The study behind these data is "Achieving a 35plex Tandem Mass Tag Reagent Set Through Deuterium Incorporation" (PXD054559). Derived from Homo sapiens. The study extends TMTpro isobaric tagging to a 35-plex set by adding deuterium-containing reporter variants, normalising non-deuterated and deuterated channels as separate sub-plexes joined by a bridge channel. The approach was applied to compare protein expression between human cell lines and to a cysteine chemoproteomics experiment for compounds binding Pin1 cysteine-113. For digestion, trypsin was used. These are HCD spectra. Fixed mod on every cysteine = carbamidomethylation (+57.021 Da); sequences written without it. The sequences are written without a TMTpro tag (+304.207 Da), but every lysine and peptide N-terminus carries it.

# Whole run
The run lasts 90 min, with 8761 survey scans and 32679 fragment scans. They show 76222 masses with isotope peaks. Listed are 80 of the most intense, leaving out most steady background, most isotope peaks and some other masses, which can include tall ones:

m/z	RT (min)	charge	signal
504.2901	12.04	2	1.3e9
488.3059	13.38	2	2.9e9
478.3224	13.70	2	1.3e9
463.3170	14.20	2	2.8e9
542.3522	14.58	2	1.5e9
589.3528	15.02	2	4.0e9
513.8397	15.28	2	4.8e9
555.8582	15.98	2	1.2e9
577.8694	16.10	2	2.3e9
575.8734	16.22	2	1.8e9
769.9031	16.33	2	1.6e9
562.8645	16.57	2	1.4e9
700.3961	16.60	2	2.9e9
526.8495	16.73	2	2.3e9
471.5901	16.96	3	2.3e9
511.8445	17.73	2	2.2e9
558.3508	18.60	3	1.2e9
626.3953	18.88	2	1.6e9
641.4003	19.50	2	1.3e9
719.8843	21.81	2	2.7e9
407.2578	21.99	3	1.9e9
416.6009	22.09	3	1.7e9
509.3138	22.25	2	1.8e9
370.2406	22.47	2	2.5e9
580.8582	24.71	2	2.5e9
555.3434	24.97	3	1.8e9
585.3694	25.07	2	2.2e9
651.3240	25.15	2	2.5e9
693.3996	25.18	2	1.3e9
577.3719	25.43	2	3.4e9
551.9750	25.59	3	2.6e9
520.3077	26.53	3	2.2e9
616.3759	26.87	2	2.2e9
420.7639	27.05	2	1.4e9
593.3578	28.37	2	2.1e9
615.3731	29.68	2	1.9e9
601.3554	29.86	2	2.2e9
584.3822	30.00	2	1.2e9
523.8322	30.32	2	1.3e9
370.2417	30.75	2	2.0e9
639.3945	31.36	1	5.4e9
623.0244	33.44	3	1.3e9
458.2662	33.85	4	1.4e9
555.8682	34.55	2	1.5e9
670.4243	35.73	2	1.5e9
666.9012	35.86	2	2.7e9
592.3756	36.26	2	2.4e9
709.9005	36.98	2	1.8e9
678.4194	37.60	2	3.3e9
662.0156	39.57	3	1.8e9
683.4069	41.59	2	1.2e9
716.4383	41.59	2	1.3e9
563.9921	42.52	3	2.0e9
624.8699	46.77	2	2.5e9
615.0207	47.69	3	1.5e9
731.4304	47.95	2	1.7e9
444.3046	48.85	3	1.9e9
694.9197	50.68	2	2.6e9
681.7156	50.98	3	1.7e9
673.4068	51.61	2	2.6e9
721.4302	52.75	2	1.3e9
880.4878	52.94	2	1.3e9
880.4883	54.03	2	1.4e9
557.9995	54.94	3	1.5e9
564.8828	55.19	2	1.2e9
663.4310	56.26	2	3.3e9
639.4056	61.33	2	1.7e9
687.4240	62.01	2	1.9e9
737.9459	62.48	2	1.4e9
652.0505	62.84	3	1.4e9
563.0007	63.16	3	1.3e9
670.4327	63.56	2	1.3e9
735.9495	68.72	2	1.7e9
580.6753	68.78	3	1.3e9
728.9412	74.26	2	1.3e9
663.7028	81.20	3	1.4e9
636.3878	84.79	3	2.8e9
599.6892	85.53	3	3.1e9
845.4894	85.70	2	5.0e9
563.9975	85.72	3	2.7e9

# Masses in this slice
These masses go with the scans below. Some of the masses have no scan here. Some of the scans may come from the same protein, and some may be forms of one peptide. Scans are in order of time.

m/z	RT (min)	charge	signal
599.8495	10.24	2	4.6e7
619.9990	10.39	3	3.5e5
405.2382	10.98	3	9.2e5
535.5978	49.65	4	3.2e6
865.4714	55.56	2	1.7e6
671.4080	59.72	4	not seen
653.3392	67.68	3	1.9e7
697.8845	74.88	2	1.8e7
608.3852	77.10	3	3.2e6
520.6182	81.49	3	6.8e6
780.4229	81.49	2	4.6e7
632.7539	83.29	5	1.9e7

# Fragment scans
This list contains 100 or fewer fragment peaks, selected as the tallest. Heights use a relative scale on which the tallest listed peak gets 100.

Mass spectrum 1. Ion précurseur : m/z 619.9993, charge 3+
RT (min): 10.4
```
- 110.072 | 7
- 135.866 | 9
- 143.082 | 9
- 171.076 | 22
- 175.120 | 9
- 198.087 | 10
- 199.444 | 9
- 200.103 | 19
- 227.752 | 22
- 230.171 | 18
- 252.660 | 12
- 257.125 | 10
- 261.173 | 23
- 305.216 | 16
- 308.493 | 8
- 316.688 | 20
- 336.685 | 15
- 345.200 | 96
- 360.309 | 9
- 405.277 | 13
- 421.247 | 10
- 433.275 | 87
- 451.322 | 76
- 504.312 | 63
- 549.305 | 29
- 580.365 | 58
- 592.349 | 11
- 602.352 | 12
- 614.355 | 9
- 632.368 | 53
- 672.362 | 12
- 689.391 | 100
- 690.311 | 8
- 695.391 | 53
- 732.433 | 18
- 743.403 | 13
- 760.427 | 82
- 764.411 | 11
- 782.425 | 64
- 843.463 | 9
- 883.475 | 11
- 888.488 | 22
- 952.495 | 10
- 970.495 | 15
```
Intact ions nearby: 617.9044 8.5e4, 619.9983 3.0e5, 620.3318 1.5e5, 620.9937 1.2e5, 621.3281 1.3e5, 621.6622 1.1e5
Candidates:
#1 QAQGAQSTSDEK [99%]
Source protein: Phosphatidylinositol 4-phosphate 5-kinase type-1 gamma (PIP5K1C, O60331)
What each peak is: 200.103 [int(AQ)], 257.125 [int(AQG)], 305.216 [whole tag], 405.277 [a1], 433.275 [b1], 451.322 [y1], 504.312 [b2], 580.365 [y2], 614.355 [b3-18], 632.368 [b3], 672.362 [b4-17], 689.391 [b4], 695.391 [y3], 732.433 [a5], 743.403 [b5-17], 760.427 [b5], 764.411 [y4-18], 782.425 [y4], 883.475 [y5], 888.488 [b6], 952.495 [y6-18], 970.495 [y6]

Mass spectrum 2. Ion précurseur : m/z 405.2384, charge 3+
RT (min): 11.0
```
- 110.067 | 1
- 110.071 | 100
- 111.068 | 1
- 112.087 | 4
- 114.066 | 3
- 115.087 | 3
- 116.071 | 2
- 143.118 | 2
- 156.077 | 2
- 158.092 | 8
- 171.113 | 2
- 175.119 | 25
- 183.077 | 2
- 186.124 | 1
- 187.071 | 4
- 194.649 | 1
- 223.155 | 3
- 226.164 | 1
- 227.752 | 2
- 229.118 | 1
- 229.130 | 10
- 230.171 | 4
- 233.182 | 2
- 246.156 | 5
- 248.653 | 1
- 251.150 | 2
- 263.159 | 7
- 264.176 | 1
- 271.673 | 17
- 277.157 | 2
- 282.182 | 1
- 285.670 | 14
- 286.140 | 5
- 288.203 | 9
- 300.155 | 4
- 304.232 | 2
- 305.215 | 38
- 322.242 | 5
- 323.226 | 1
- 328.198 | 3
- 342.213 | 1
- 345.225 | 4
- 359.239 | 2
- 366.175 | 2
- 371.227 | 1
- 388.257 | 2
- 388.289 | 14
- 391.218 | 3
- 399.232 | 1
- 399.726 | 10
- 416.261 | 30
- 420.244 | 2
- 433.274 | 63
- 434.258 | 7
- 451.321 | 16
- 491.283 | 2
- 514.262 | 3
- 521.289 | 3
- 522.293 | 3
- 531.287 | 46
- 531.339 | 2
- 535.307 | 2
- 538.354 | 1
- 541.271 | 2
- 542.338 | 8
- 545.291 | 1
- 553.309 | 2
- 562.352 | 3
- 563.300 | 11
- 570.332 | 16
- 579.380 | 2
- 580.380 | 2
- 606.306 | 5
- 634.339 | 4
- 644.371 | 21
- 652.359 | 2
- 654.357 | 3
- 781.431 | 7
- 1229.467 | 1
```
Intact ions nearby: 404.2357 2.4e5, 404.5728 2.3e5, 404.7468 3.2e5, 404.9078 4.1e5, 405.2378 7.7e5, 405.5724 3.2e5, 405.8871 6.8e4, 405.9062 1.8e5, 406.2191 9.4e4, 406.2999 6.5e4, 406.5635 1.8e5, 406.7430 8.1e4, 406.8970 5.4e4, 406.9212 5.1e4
Candidates:
#1 QHIDAVAR [99%]
Source protein: ATP-dependent RNA helicase DDX24 (DDX24, Q9GZR7)
What each peak is: 110.071 [imm H], 112.087 [imm R-17], 143.118 [int(AV-28)], 158.092 [y1-17], 171.113 [int(AV)], 175.119 [y1], 187.071 [int(DA)], 223.155 [int(HI-28)], 229.118 [int(ID)], 229.130 [y2-17], 246.156 [y2], 251.150 [int(HI)], 277.157 [b2-17^2+], 285.670 [b2^2+], 286.140 [int(DAV)], 300.155 [int(IDA)], 305.215 [whole tag], 328.198 [y3-17], 342.213 [b3^2+], 345.225 [y3], 366.175 [int(HID)], 391.218 [y7^2+], 399.232 [precursor-18^3+], 399.726 [b4^2+], 416.261 [y4], 433.274 [b1], 514.262 [y5-17], 531.287 [y5], 542.338 [a2], 553.309 [b2-17], 570.332 [b2], 644.371 [y6], 781.431 [y7]

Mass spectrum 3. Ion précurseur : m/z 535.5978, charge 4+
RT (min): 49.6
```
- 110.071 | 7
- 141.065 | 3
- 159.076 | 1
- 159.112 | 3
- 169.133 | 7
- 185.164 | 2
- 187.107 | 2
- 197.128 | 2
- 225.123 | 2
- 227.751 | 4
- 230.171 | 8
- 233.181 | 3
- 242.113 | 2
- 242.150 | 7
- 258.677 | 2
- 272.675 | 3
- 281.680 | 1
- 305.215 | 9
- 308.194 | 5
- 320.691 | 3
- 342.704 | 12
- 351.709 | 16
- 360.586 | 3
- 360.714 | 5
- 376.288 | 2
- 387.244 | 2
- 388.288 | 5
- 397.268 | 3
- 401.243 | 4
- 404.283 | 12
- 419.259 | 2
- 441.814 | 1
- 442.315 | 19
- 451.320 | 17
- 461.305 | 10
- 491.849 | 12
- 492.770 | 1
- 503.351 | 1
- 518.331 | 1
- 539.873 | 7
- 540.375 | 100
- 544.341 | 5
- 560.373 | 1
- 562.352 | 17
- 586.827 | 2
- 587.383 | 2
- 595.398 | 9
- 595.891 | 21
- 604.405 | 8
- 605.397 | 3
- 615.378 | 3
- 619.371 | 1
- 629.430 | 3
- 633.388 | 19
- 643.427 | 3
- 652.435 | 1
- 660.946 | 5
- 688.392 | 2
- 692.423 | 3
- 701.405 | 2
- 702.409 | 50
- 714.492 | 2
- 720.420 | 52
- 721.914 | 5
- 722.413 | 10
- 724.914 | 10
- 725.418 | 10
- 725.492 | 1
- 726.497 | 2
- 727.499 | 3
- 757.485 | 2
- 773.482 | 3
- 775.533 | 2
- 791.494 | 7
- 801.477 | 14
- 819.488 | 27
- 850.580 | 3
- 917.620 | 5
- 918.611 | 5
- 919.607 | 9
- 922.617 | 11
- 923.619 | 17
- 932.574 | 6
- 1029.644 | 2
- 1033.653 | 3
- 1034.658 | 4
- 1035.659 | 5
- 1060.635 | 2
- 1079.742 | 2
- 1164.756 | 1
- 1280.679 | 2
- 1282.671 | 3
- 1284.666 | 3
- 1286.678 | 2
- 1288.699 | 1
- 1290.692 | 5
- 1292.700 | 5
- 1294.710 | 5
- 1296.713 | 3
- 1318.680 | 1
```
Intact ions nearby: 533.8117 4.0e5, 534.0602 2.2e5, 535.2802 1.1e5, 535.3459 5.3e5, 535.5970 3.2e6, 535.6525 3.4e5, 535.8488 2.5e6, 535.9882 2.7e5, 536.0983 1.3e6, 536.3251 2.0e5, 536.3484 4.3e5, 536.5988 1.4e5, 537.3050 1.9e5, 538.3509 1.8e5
Candidates:
#1 VGTASVLQPVKK [99%]
Source protein: Transcriptional regulator QRICH1 (QRICH1, Q2TAL8)
What each peak is: 141.065 [int(GT-18)], 159.076 [int(GT)], 159.112 [int(SV-28)], 169.133 [int(PV-28)], 187.107 [int(SV)], 197.128 [int(PV)], 242.150 [int(LQ)], 305.215 [whole tag], 360.586 [y4^3+], 376.288 [a1], 404.283 [b1], 442.315 [y2^2+], 451.320 [y1], 461.305 [b2], 491.849 [y3^2+], 540.375 [y4^2+], 544.341 [b3-18], 562.352 [b3], 595.891 [y5-17^2+], 604.405 [y5^2+], 605.397 [a4], 615.378 [b4-18], 629.430 [int(PVK)], 633.388 [b4], 652.435 [y6-17^2+], 660.946 [y6^2+], 692.423 [a5], 702.409 [b5-18], 720.420 [b5], 757.485 [int(QPVK)], 791.494 [a6], 801.477 [b6-18], 819.488 [b6], 932.574 [b7], 1060.635 [b8], 1079.742 [y4]

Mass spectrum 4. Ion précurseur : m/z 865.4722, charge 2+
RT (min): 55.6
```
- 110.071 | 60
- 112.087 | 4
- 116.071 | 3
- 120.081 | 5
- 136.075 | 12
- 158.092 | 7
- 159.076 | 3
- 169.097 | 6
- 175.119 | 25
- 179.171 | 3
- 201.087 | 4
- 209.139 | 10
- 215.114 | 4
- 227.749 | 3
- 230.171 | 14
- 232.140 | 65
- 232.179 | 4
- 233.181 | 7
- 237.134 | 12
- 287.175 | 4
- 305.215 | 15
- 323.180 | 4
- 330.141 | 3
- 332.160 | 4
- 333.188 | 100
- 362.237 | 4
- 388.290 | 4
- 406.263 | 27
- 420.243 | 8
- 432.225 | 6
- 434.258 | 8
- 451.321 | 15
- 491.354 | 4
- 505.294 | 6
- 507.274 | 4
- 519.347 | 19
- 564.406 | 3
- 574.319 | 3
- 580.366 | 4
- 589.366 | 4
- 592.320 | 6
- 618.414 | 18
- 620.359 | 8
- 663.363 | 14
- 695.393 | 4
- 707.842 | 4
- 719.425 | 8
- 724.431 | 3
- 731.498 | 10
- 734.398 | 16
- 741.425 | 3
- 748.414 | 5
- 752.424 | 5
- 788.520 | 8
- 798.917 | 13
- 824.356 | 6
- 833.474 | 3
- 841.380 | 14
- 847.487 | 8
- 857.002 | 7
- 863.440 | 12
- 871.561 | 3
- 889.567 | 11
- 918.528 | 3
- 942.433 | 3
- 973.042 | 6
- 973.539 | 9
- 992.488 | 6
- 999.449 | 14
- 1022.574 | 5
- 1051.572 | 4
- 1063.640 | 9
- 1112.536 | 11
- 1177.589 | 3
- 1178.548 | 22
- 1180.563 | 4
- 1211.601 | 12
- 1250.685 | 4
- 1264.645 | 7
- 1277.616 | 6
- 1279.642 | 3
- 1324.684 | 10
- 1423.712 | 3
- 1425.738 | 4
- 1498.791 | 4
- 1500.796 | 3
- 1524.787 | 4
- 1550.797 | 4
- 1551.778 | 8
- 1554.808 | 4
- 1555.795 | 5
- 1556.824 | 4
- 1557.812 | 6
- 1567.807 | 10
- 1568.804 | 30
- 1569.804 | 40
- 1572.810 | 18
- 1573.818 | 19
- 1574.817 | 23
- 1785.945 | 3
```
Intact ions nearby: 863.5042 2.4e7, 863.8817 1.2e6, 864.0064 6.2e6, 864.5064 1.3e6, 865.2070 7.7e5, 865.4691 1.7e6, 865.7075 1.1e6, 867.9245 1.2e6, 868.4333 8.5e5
Candidates:
#1 TIVLGTPAYYDGR [99%]
Source protein: Ligand of Numb protein X 2 (LNX2, Q8N448)
What each peak is: 112.087 [imm R-17], 136.075 [imm Y], 158.092 [y1-17], 175.119 [y1], 215.114 [y2-17], 232.140 [y2], 305.215 [whole tag], 330.141 [y3-17], 332.160 [int(PAY)], 406.263 [b1], 491.354 [a2], 519.347 [b2], 618.414 [b3], 731.498 [b4], 788.520 [b5], 824.356 [y7-17], 841.380 [y7], 871.561 [b6-18], 889.567 [b6], 942.433 [y8], 999.449 [y9], 1112.536 [y10], 1211.601 [y11], 1324.684 [y12], 1498.791 [b11]

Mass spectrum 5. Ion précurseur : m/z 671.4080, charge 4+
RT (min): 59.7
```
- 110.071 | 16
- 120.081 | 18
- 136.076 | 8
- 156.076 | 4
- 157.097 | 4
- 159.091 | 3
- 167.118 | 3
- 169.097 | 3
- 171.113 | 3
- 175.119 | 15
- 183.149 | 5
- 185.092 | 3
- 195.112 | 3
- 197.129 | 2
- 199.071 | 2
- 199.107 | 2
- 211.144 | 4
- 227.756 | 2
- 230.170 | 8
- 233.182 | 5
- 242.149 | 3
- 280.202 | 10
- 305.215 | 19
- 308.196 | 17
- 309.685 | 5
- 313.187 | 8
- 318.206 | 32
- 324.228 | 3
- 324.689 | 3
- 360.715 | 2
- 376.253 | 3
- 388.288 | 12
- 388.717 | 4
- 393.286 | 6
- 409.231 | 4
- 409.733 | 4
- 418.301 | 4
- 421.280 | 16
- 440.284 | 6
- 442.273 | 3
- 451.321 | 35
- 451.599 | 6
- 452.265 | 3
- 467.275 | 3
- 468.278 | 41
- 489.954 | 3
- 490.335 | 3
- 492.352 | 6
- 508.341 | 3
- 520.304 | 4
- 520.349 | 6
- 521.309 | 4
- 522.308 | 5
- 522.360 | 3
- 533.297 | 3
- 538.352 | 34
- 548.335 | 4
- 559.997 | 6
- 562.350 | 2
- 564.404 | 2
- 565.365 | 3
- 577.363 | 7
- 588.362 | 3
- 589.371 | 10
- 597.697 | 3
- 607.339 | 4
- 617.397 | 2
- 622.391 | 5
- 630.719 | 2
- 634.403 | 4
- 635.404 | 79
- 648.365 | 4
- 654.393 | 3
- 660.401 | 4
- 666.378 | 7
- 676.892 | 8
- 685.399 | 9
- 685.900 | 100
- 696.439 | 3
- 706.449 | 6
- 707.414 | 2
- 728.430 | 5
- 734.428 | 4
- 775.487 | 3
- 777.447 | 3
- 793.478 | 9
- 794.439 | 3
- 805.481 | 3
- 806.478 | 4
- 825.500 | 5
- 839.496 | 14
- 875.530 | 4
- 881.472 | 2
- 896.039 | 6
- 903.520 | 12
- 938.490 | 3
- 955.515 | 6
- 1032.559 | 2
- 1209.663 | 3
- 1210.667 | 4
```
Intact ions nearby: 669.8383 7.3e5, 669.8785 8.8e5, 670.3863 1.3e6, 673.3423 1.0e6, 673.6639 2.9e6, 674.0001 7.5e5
Candidates:
#1 YPTQSGKPPLLVSAPSK [99%]
Source protein: ATP-dependent RNA helicase DDX24 (DDX24, Q9GZR7)
What each peak is: 136.076 [imm Y], 157.097 [int(PS-28)], 167.118 [int(PP-28)], 169.097 [int(AP)], 171.113 [int(PT-28)], 183.149 [int(PL-28)], 185.092 [int(PS)], 195.112 [int(PP)], 199.107 [int(PT)], 211.144 [int(PL)], 305.215 [whole tag], 308.196 [int(PPL)], 318.206 [y3^2+], 324.228 [int(PLL)], 421.280 [int(PPLL)], 440.284 [a1], 451.321 [y1], 468.278 [b1], 490.335 [int(GK)], 520.349 [y2-18], 538.352 [y2], 577.363 [int(SGK)], 617.397 [y3-18], 635.404 [y3], 648.365 [b3-18], 666.378 [b3], 676.892 [b7-18^2+], 685.900 [b7^2+], 706.449 [y4], 734.428 [b8^2+], 793.478 [y5], 794.439 [b4], 839.496 [b10^2+], 881.472 [b5], 896.039 [b11^2+], 903.520 [int(PTQSGK)], 938.490 [b6]

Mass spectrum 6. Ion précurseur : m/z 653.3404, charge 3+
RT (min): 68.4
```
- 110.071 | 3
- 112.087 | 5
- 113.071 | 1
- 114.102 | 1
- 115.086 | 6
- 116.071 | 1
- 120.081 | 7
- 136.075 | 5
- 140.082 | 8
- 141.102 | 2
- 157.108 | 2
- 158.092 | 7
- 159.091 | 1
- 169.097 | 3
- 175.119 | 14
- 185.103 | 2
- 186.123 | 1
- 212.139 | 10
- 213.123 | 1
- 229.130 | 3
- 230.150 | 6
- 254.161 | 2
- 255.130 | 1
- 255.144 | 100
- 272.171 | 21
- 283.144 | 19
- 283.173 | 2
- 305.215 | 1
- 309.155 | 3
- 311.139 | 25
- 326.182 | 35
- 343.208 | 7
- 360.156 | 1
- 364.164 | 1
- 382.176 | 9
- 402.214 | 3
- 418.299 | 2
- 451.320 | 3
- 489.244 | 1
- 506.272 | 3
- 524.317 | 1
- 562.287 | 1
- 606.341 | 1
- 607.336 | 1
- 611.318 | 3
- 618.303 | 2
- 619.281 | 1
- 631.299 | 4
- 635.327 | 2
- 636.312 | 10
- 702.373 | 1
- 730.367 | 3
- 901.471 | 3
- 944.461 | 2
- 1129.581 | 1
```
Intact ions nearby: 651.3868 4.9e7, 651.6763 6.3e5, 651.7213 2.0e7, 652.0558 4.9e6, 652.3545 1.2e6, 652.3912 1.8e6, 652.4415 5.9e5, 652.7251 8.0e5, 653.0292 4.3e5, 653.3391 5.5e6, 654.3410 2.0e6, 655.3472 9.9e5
Candidates:
#1 N(-nh3)GDGVVDIGELQEGLR [35%]
Source protein: Mitochondrial adenyl nucleotide antiporter SLC25A24 (SLC25A24, Q6NUK1), if the peptide is right
What each peak is: 112.087 [imm R-17], 157.108 [y1-18], 158.092 [y1-17], 175.119 [y1], 305.215 [whole tag], 631.299 [b4], 702.373 [a5], 730.367 [b5], 901.471 [y8], 944.461 [b7], 1129.581 [y10]

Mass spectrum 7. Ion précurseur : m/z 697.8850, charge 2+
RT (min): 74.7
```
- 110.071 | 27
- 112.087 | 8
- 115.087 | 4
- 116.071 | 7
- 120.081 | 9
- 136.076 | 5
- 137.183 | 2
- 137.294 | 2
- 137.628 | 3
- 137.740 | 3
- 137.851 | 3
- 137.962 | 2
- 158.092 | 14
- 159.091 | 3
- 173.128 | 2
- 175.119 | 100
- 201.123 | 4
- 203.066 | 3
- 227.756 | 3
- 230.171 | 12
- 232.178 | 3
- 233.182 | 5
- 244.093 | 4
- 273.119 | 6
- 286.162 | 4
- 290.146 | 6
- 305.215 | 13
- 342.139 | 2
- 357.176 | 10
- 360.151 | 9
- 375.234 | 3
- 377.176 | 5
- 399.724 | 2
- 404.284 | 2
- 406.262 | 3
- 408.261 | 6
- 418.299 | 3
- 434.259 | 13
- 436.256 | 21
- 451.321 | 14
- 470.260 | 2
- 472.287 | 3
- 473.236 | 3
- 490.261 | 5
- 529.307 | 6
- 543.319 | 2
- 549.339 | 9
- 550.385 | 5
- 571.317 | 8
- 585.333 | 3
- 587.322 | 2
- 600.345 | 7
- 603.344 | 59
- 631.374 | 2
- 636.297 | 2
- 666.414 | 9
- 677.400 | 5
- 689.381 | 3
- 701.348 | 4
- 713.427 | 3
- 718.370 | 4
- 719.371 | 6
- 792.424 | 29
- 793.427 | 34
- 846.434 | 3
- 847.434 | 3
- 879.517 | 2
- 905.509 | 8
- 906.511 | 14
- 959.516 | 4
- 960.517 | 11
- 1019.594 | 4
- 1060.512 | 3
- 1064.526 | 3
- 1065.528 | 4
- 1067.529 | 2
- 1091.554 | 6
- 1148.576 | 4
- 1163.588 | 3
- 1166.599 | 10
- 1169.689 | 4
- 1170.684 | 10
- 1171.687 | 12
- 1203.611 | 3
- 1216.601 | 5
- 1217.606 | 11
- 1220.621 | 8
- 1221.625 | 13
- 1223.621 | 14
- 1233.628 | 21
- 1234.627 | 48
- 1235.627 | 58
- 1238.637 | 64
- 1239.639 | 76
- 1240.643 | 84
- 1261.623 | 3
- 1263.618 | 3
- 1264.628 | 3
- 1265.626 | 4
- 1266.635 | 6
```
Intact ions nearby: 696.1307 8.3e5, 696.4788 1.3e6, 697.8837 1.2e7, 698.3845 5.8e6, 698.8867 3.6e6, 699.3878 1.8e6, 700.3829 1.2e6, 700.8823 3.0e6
Candidates:
#1 MLQDLLSDR [99%]
Source protein: Myomegalin (PDE4DIP, Q5VU43)
What each peak is: 112.087 [imm R-17], 158.092 [y1-17], 175.119 [y1], 273.119 [y2-17], 290.146 [y2], 305.215 [whole tag], 357.176 [int(LQD)], 360.151 [y3-17], 377.176 [y3], 408.261 [a1], 436.256 [b1], 470.260 [int(LQDL)], 473.236 [y4-17], 490.261 [y4], 549.339 [b2], 585.333 [y5-18], 603.344 [y5], 677.400 [b3], 701.348 [y6-17], 718.370 [y6], 792.424 [b4], 846.434 [y7], 847.434 [y7 isotope], 905.509 [b5], 959.516 [y8], 1203.611 [b8-17]

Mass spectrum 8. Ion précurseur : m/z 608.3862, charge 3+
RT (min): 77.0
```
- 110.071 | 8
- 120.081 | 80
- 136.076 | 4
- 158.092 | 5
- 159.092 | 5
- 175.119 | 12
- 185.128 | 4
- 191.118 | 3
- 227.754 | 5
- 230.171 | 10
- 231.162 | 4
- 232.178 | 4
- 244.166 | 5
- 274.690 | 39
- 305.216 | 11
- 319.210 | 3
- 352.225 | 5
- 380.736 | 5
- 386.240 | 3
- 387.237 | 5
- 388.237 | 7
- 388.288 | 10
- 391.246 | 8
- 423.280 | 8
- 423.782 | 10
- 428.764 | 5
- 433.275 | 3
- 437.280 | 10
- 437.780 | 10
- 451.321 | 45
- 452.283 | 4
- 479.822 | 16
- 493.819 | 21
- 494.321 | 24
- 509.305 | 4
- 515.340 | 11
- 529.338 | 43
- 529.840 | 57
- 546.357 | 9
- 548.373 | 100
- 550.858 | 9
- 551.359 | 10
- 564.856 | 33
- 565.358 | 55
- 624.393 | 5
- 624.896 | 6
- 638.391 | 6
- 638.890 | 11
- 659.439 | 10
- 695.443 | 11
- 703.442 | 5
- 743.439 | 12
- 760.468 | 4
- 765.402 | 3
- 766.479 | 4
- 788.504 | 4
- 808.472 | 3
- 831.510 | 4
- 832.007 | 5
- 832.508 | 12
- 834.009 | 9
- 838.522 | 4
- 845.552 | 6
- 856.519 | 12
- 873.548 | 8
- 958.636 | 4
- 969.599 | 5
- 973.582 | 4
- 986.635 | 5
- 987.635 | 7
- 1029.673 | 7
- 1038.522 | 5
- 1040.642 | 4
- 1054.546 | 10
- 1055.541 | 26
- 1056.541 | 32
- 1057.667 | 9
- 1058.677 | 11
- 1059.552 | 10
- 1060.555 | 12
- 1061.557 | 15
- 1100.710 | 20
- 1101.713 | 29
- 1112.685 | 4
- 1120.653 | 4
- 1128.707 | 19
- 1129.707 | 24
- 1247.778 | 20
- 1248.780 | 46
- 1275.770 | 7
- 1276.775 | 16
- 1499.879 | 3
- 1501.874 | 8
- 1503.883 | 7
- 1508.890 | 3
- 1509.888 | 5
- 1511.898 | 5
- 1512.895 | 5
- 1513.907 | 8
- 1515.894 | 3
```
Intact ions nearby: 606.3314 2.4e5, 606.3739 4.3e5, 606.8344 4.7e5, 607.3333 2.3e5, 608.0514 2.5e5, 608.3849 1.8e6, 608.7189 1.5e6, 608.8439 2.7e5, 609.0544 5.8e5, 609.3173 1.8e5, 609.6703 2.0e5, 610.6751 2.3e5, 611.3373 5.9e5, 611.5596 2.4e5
Candidates:
#1 RIEGLLAAFPK [99%]
Source protein: Coatomer subunit delta (ARCN1, P48444)
What each peak is: 120.081 [imm F], 231.162 [b1^2+], 274.690 [y2^2+], 305.216 [whole tag], 352.225 [b3^2+], 380.736 [b4^2+], 428.764 [b5-17^2+], 437.280 [b5^2+], 437.780 [b5^2+ isotope], 451.321 [y1], 493.819 [b6^2+], 494.321 [b6^2+ isotope], 529.338 [b7^2+], 529.840 [b7^2+ isotope], 548.373 [y2], 564.856 [b8^2+], 638.391 [b9^2+], 695.443 [y3], 703.442 [b3], 743.439 [b4-17], 760.468 [b4], 766.479 [y4], 845.552 [a5], 856.519 [b5-17], 873.548 [b5], 958.636 [a6], 969.599 [b6-17], 986.635 [b6], 1029.673 [a7], 1040.642 [b7-17], 1057.667 [b7], 1058.677 [b7 isotope], 1100.710 [a8], 1128.707 [b8], 1129.707 [b8 isotope], 1247.778 [a9], 1275.770 [b9]

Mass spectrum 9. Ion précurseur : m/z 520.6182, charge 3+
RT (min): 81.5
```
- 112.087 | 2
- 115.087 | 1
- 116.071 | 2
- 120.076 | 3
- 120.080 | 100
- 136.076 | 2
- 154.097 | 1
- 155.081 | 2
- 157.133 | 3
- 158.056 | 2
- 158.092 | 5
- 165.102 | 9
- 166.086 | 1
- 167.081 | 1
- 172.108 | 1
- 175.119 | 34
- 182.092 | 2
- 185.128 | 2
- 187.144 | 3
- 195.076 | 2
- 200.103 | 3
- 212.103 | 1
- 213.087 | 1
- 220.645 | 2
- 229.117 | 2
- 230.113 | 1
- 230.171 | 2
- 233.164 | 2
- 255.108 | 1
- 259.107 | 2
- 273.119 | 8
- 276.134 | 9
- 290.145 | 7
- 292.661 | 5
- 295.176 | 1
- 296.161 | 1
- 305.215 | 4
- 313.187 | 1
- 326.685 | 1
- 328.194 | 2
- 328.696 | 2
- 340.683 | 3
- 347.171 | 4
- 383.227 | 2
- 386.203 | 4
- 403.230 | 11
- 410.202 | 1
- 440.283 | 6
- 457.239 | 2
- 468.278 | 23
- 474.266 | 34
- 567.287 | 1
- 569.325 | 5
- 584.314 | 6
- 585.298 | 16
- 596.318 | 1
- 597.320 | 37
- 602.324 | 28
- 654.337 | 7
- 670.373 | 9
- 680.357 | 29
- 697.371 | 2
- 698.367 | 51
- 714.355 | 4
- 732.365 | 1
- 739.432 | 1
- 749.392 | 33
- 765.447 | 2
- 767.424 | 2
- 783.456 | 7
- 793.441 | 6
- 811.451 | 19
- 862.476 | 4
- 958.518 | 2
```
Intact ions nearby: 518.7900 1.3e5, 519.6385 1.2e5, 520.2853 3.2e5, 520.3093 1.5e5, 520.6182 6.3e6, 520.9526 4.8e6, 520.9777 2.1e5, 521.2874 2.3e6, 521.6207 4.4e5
Candidates:
#1 YETLFQALDR [99%]
Source protein: Mitochondrial adenyl nucleotide antiporter SLC25A24 (SLC25A24, Q6NUK1)
What each peak is: 112.087 [imm R-17], 120.080 [imm F], 136.076 [imm Y], 157.133 [int(AL-28)], 158.092 [y1-17], 172.108 [int(QA-28)], 175.119 [y1], 185.128 [int(AL)], 200.103 [int(QA)], 229.117 [int(LD)], 273.119 [y2-17], 276.134 [int(FQ)], 290.145 [y2], 292.661 [y5-18^2+], 305.215 [whole tag], 313.187 [int(QAL)], 347.171 [int(FQA)], 386.203 [y3-17], 403.230 [y3], 440.283 [a1], 457.239 [y4-17], 468.278 [b1], 474.266 [y4], 569.325 [a2], 584.314 [y5-18], 585.298 [y5-17], 597.320 [b2], 602.324 [y5], 670.373 [a3], 680.357 [b3-18], 698.367 [b3], 732.365 [y6-17], 749.392 [y6], 783.456 [a4], 793.441 [b4-18], 811.451 [b4], 862.476 [y7], 958.518 [b5]

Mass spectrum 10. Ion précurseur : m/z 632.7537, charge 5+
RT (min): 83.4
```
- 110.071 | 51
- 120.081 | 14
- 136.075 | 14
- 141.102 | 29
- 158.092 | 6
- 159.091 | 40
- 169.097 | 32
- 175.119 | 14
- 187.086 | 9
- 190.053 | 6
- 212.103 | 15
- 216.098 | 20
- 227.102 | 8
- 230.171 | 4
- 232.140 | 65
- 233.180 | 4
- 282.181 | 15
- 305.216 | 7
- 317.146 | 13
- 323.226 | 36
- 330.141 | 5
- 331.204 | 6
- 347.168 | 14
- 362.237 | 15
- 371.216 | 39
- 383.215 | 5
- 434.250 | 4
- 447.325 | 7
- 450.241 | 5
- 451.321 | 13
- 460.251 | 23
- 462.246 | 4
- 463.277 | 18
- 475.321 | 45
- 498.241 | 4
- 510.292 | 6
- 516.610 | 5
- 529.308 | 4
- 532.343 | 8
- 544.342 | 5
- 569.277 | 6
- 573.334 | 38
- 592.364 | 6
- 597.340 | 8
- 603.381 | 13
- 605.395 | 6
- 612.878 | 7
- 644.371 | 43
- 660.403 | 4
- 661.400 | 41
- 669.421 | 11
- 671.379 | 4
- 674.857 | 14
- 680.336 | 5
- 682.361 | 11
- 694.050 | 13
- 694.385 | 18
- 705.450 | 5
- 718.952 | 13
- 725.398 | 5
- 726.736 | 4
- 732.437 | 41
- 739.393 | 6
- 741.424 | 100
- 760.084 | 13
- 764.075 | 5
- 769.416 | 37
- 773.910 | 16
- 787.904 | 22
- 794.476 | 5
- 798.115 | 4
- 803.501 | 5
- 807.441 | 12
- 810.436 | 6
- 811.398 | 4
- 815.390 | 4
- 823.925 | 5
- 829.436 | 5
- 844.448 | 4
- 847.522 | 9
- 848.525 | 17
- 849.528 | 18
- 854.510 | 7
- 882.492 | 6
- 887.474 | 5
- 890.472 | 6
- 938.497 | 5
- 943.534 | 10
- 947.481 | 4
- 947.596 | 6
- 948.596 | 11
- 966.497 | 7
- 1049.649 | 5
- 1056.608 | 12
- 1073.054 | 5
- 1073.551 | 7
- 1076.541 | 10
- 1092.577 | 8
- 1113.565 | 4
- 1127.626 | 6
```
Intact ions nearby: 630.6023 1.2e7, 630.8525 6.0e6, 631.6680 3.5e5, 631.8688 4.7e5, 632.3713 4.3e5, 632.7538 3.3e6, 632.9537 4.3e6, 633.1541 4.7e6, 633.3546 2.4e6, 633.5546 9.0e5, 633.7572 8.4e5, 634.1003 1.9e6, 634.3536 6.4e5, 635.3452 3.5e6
Candidates: no confident match

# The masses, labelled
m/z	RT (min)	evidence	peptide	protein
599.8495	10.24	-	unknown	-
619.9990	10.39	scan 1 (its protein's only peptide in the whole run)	QAQGAQSTSDEK	PIP5K1C (rests on one peptide)
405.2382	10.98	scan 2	QHIDAVAR	DDX24
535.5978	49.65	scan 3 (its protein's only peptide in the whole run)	VGTASVLQPVKK	QRICH1 (rests on one peptide)
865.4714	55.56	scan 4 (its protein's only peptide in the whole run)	TIVLGTPAYYDGR	LNX2 (rests on one peptide)
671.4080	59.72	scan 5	YPTQSGKPPLLVSAPSK	DDX24
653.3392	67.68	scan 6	N(-nh3)GDGVVDIGELQEGLR (only a guess)	SLC25A24, if the peptide is right
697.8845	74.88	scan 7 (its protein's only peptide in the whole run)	MLQDLLSDR	PDE4DIP (rests on one peptide)
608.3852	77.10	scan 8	RIEGLLAAFPK	ARCN1
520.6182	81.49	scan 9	YETLFQALDR	SLC25A24
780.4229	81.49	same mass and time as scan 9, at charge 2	YETLFQALDR	SLC25A24
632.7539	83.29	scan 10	unknown	-

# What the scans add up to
- Scans 2 and 5: 2 peptides of ATP-dependent RNA helicase DDX24 (DDX24, Q9GZR7). These scans cover residues 405-412 and 809-825 of its 859 residues.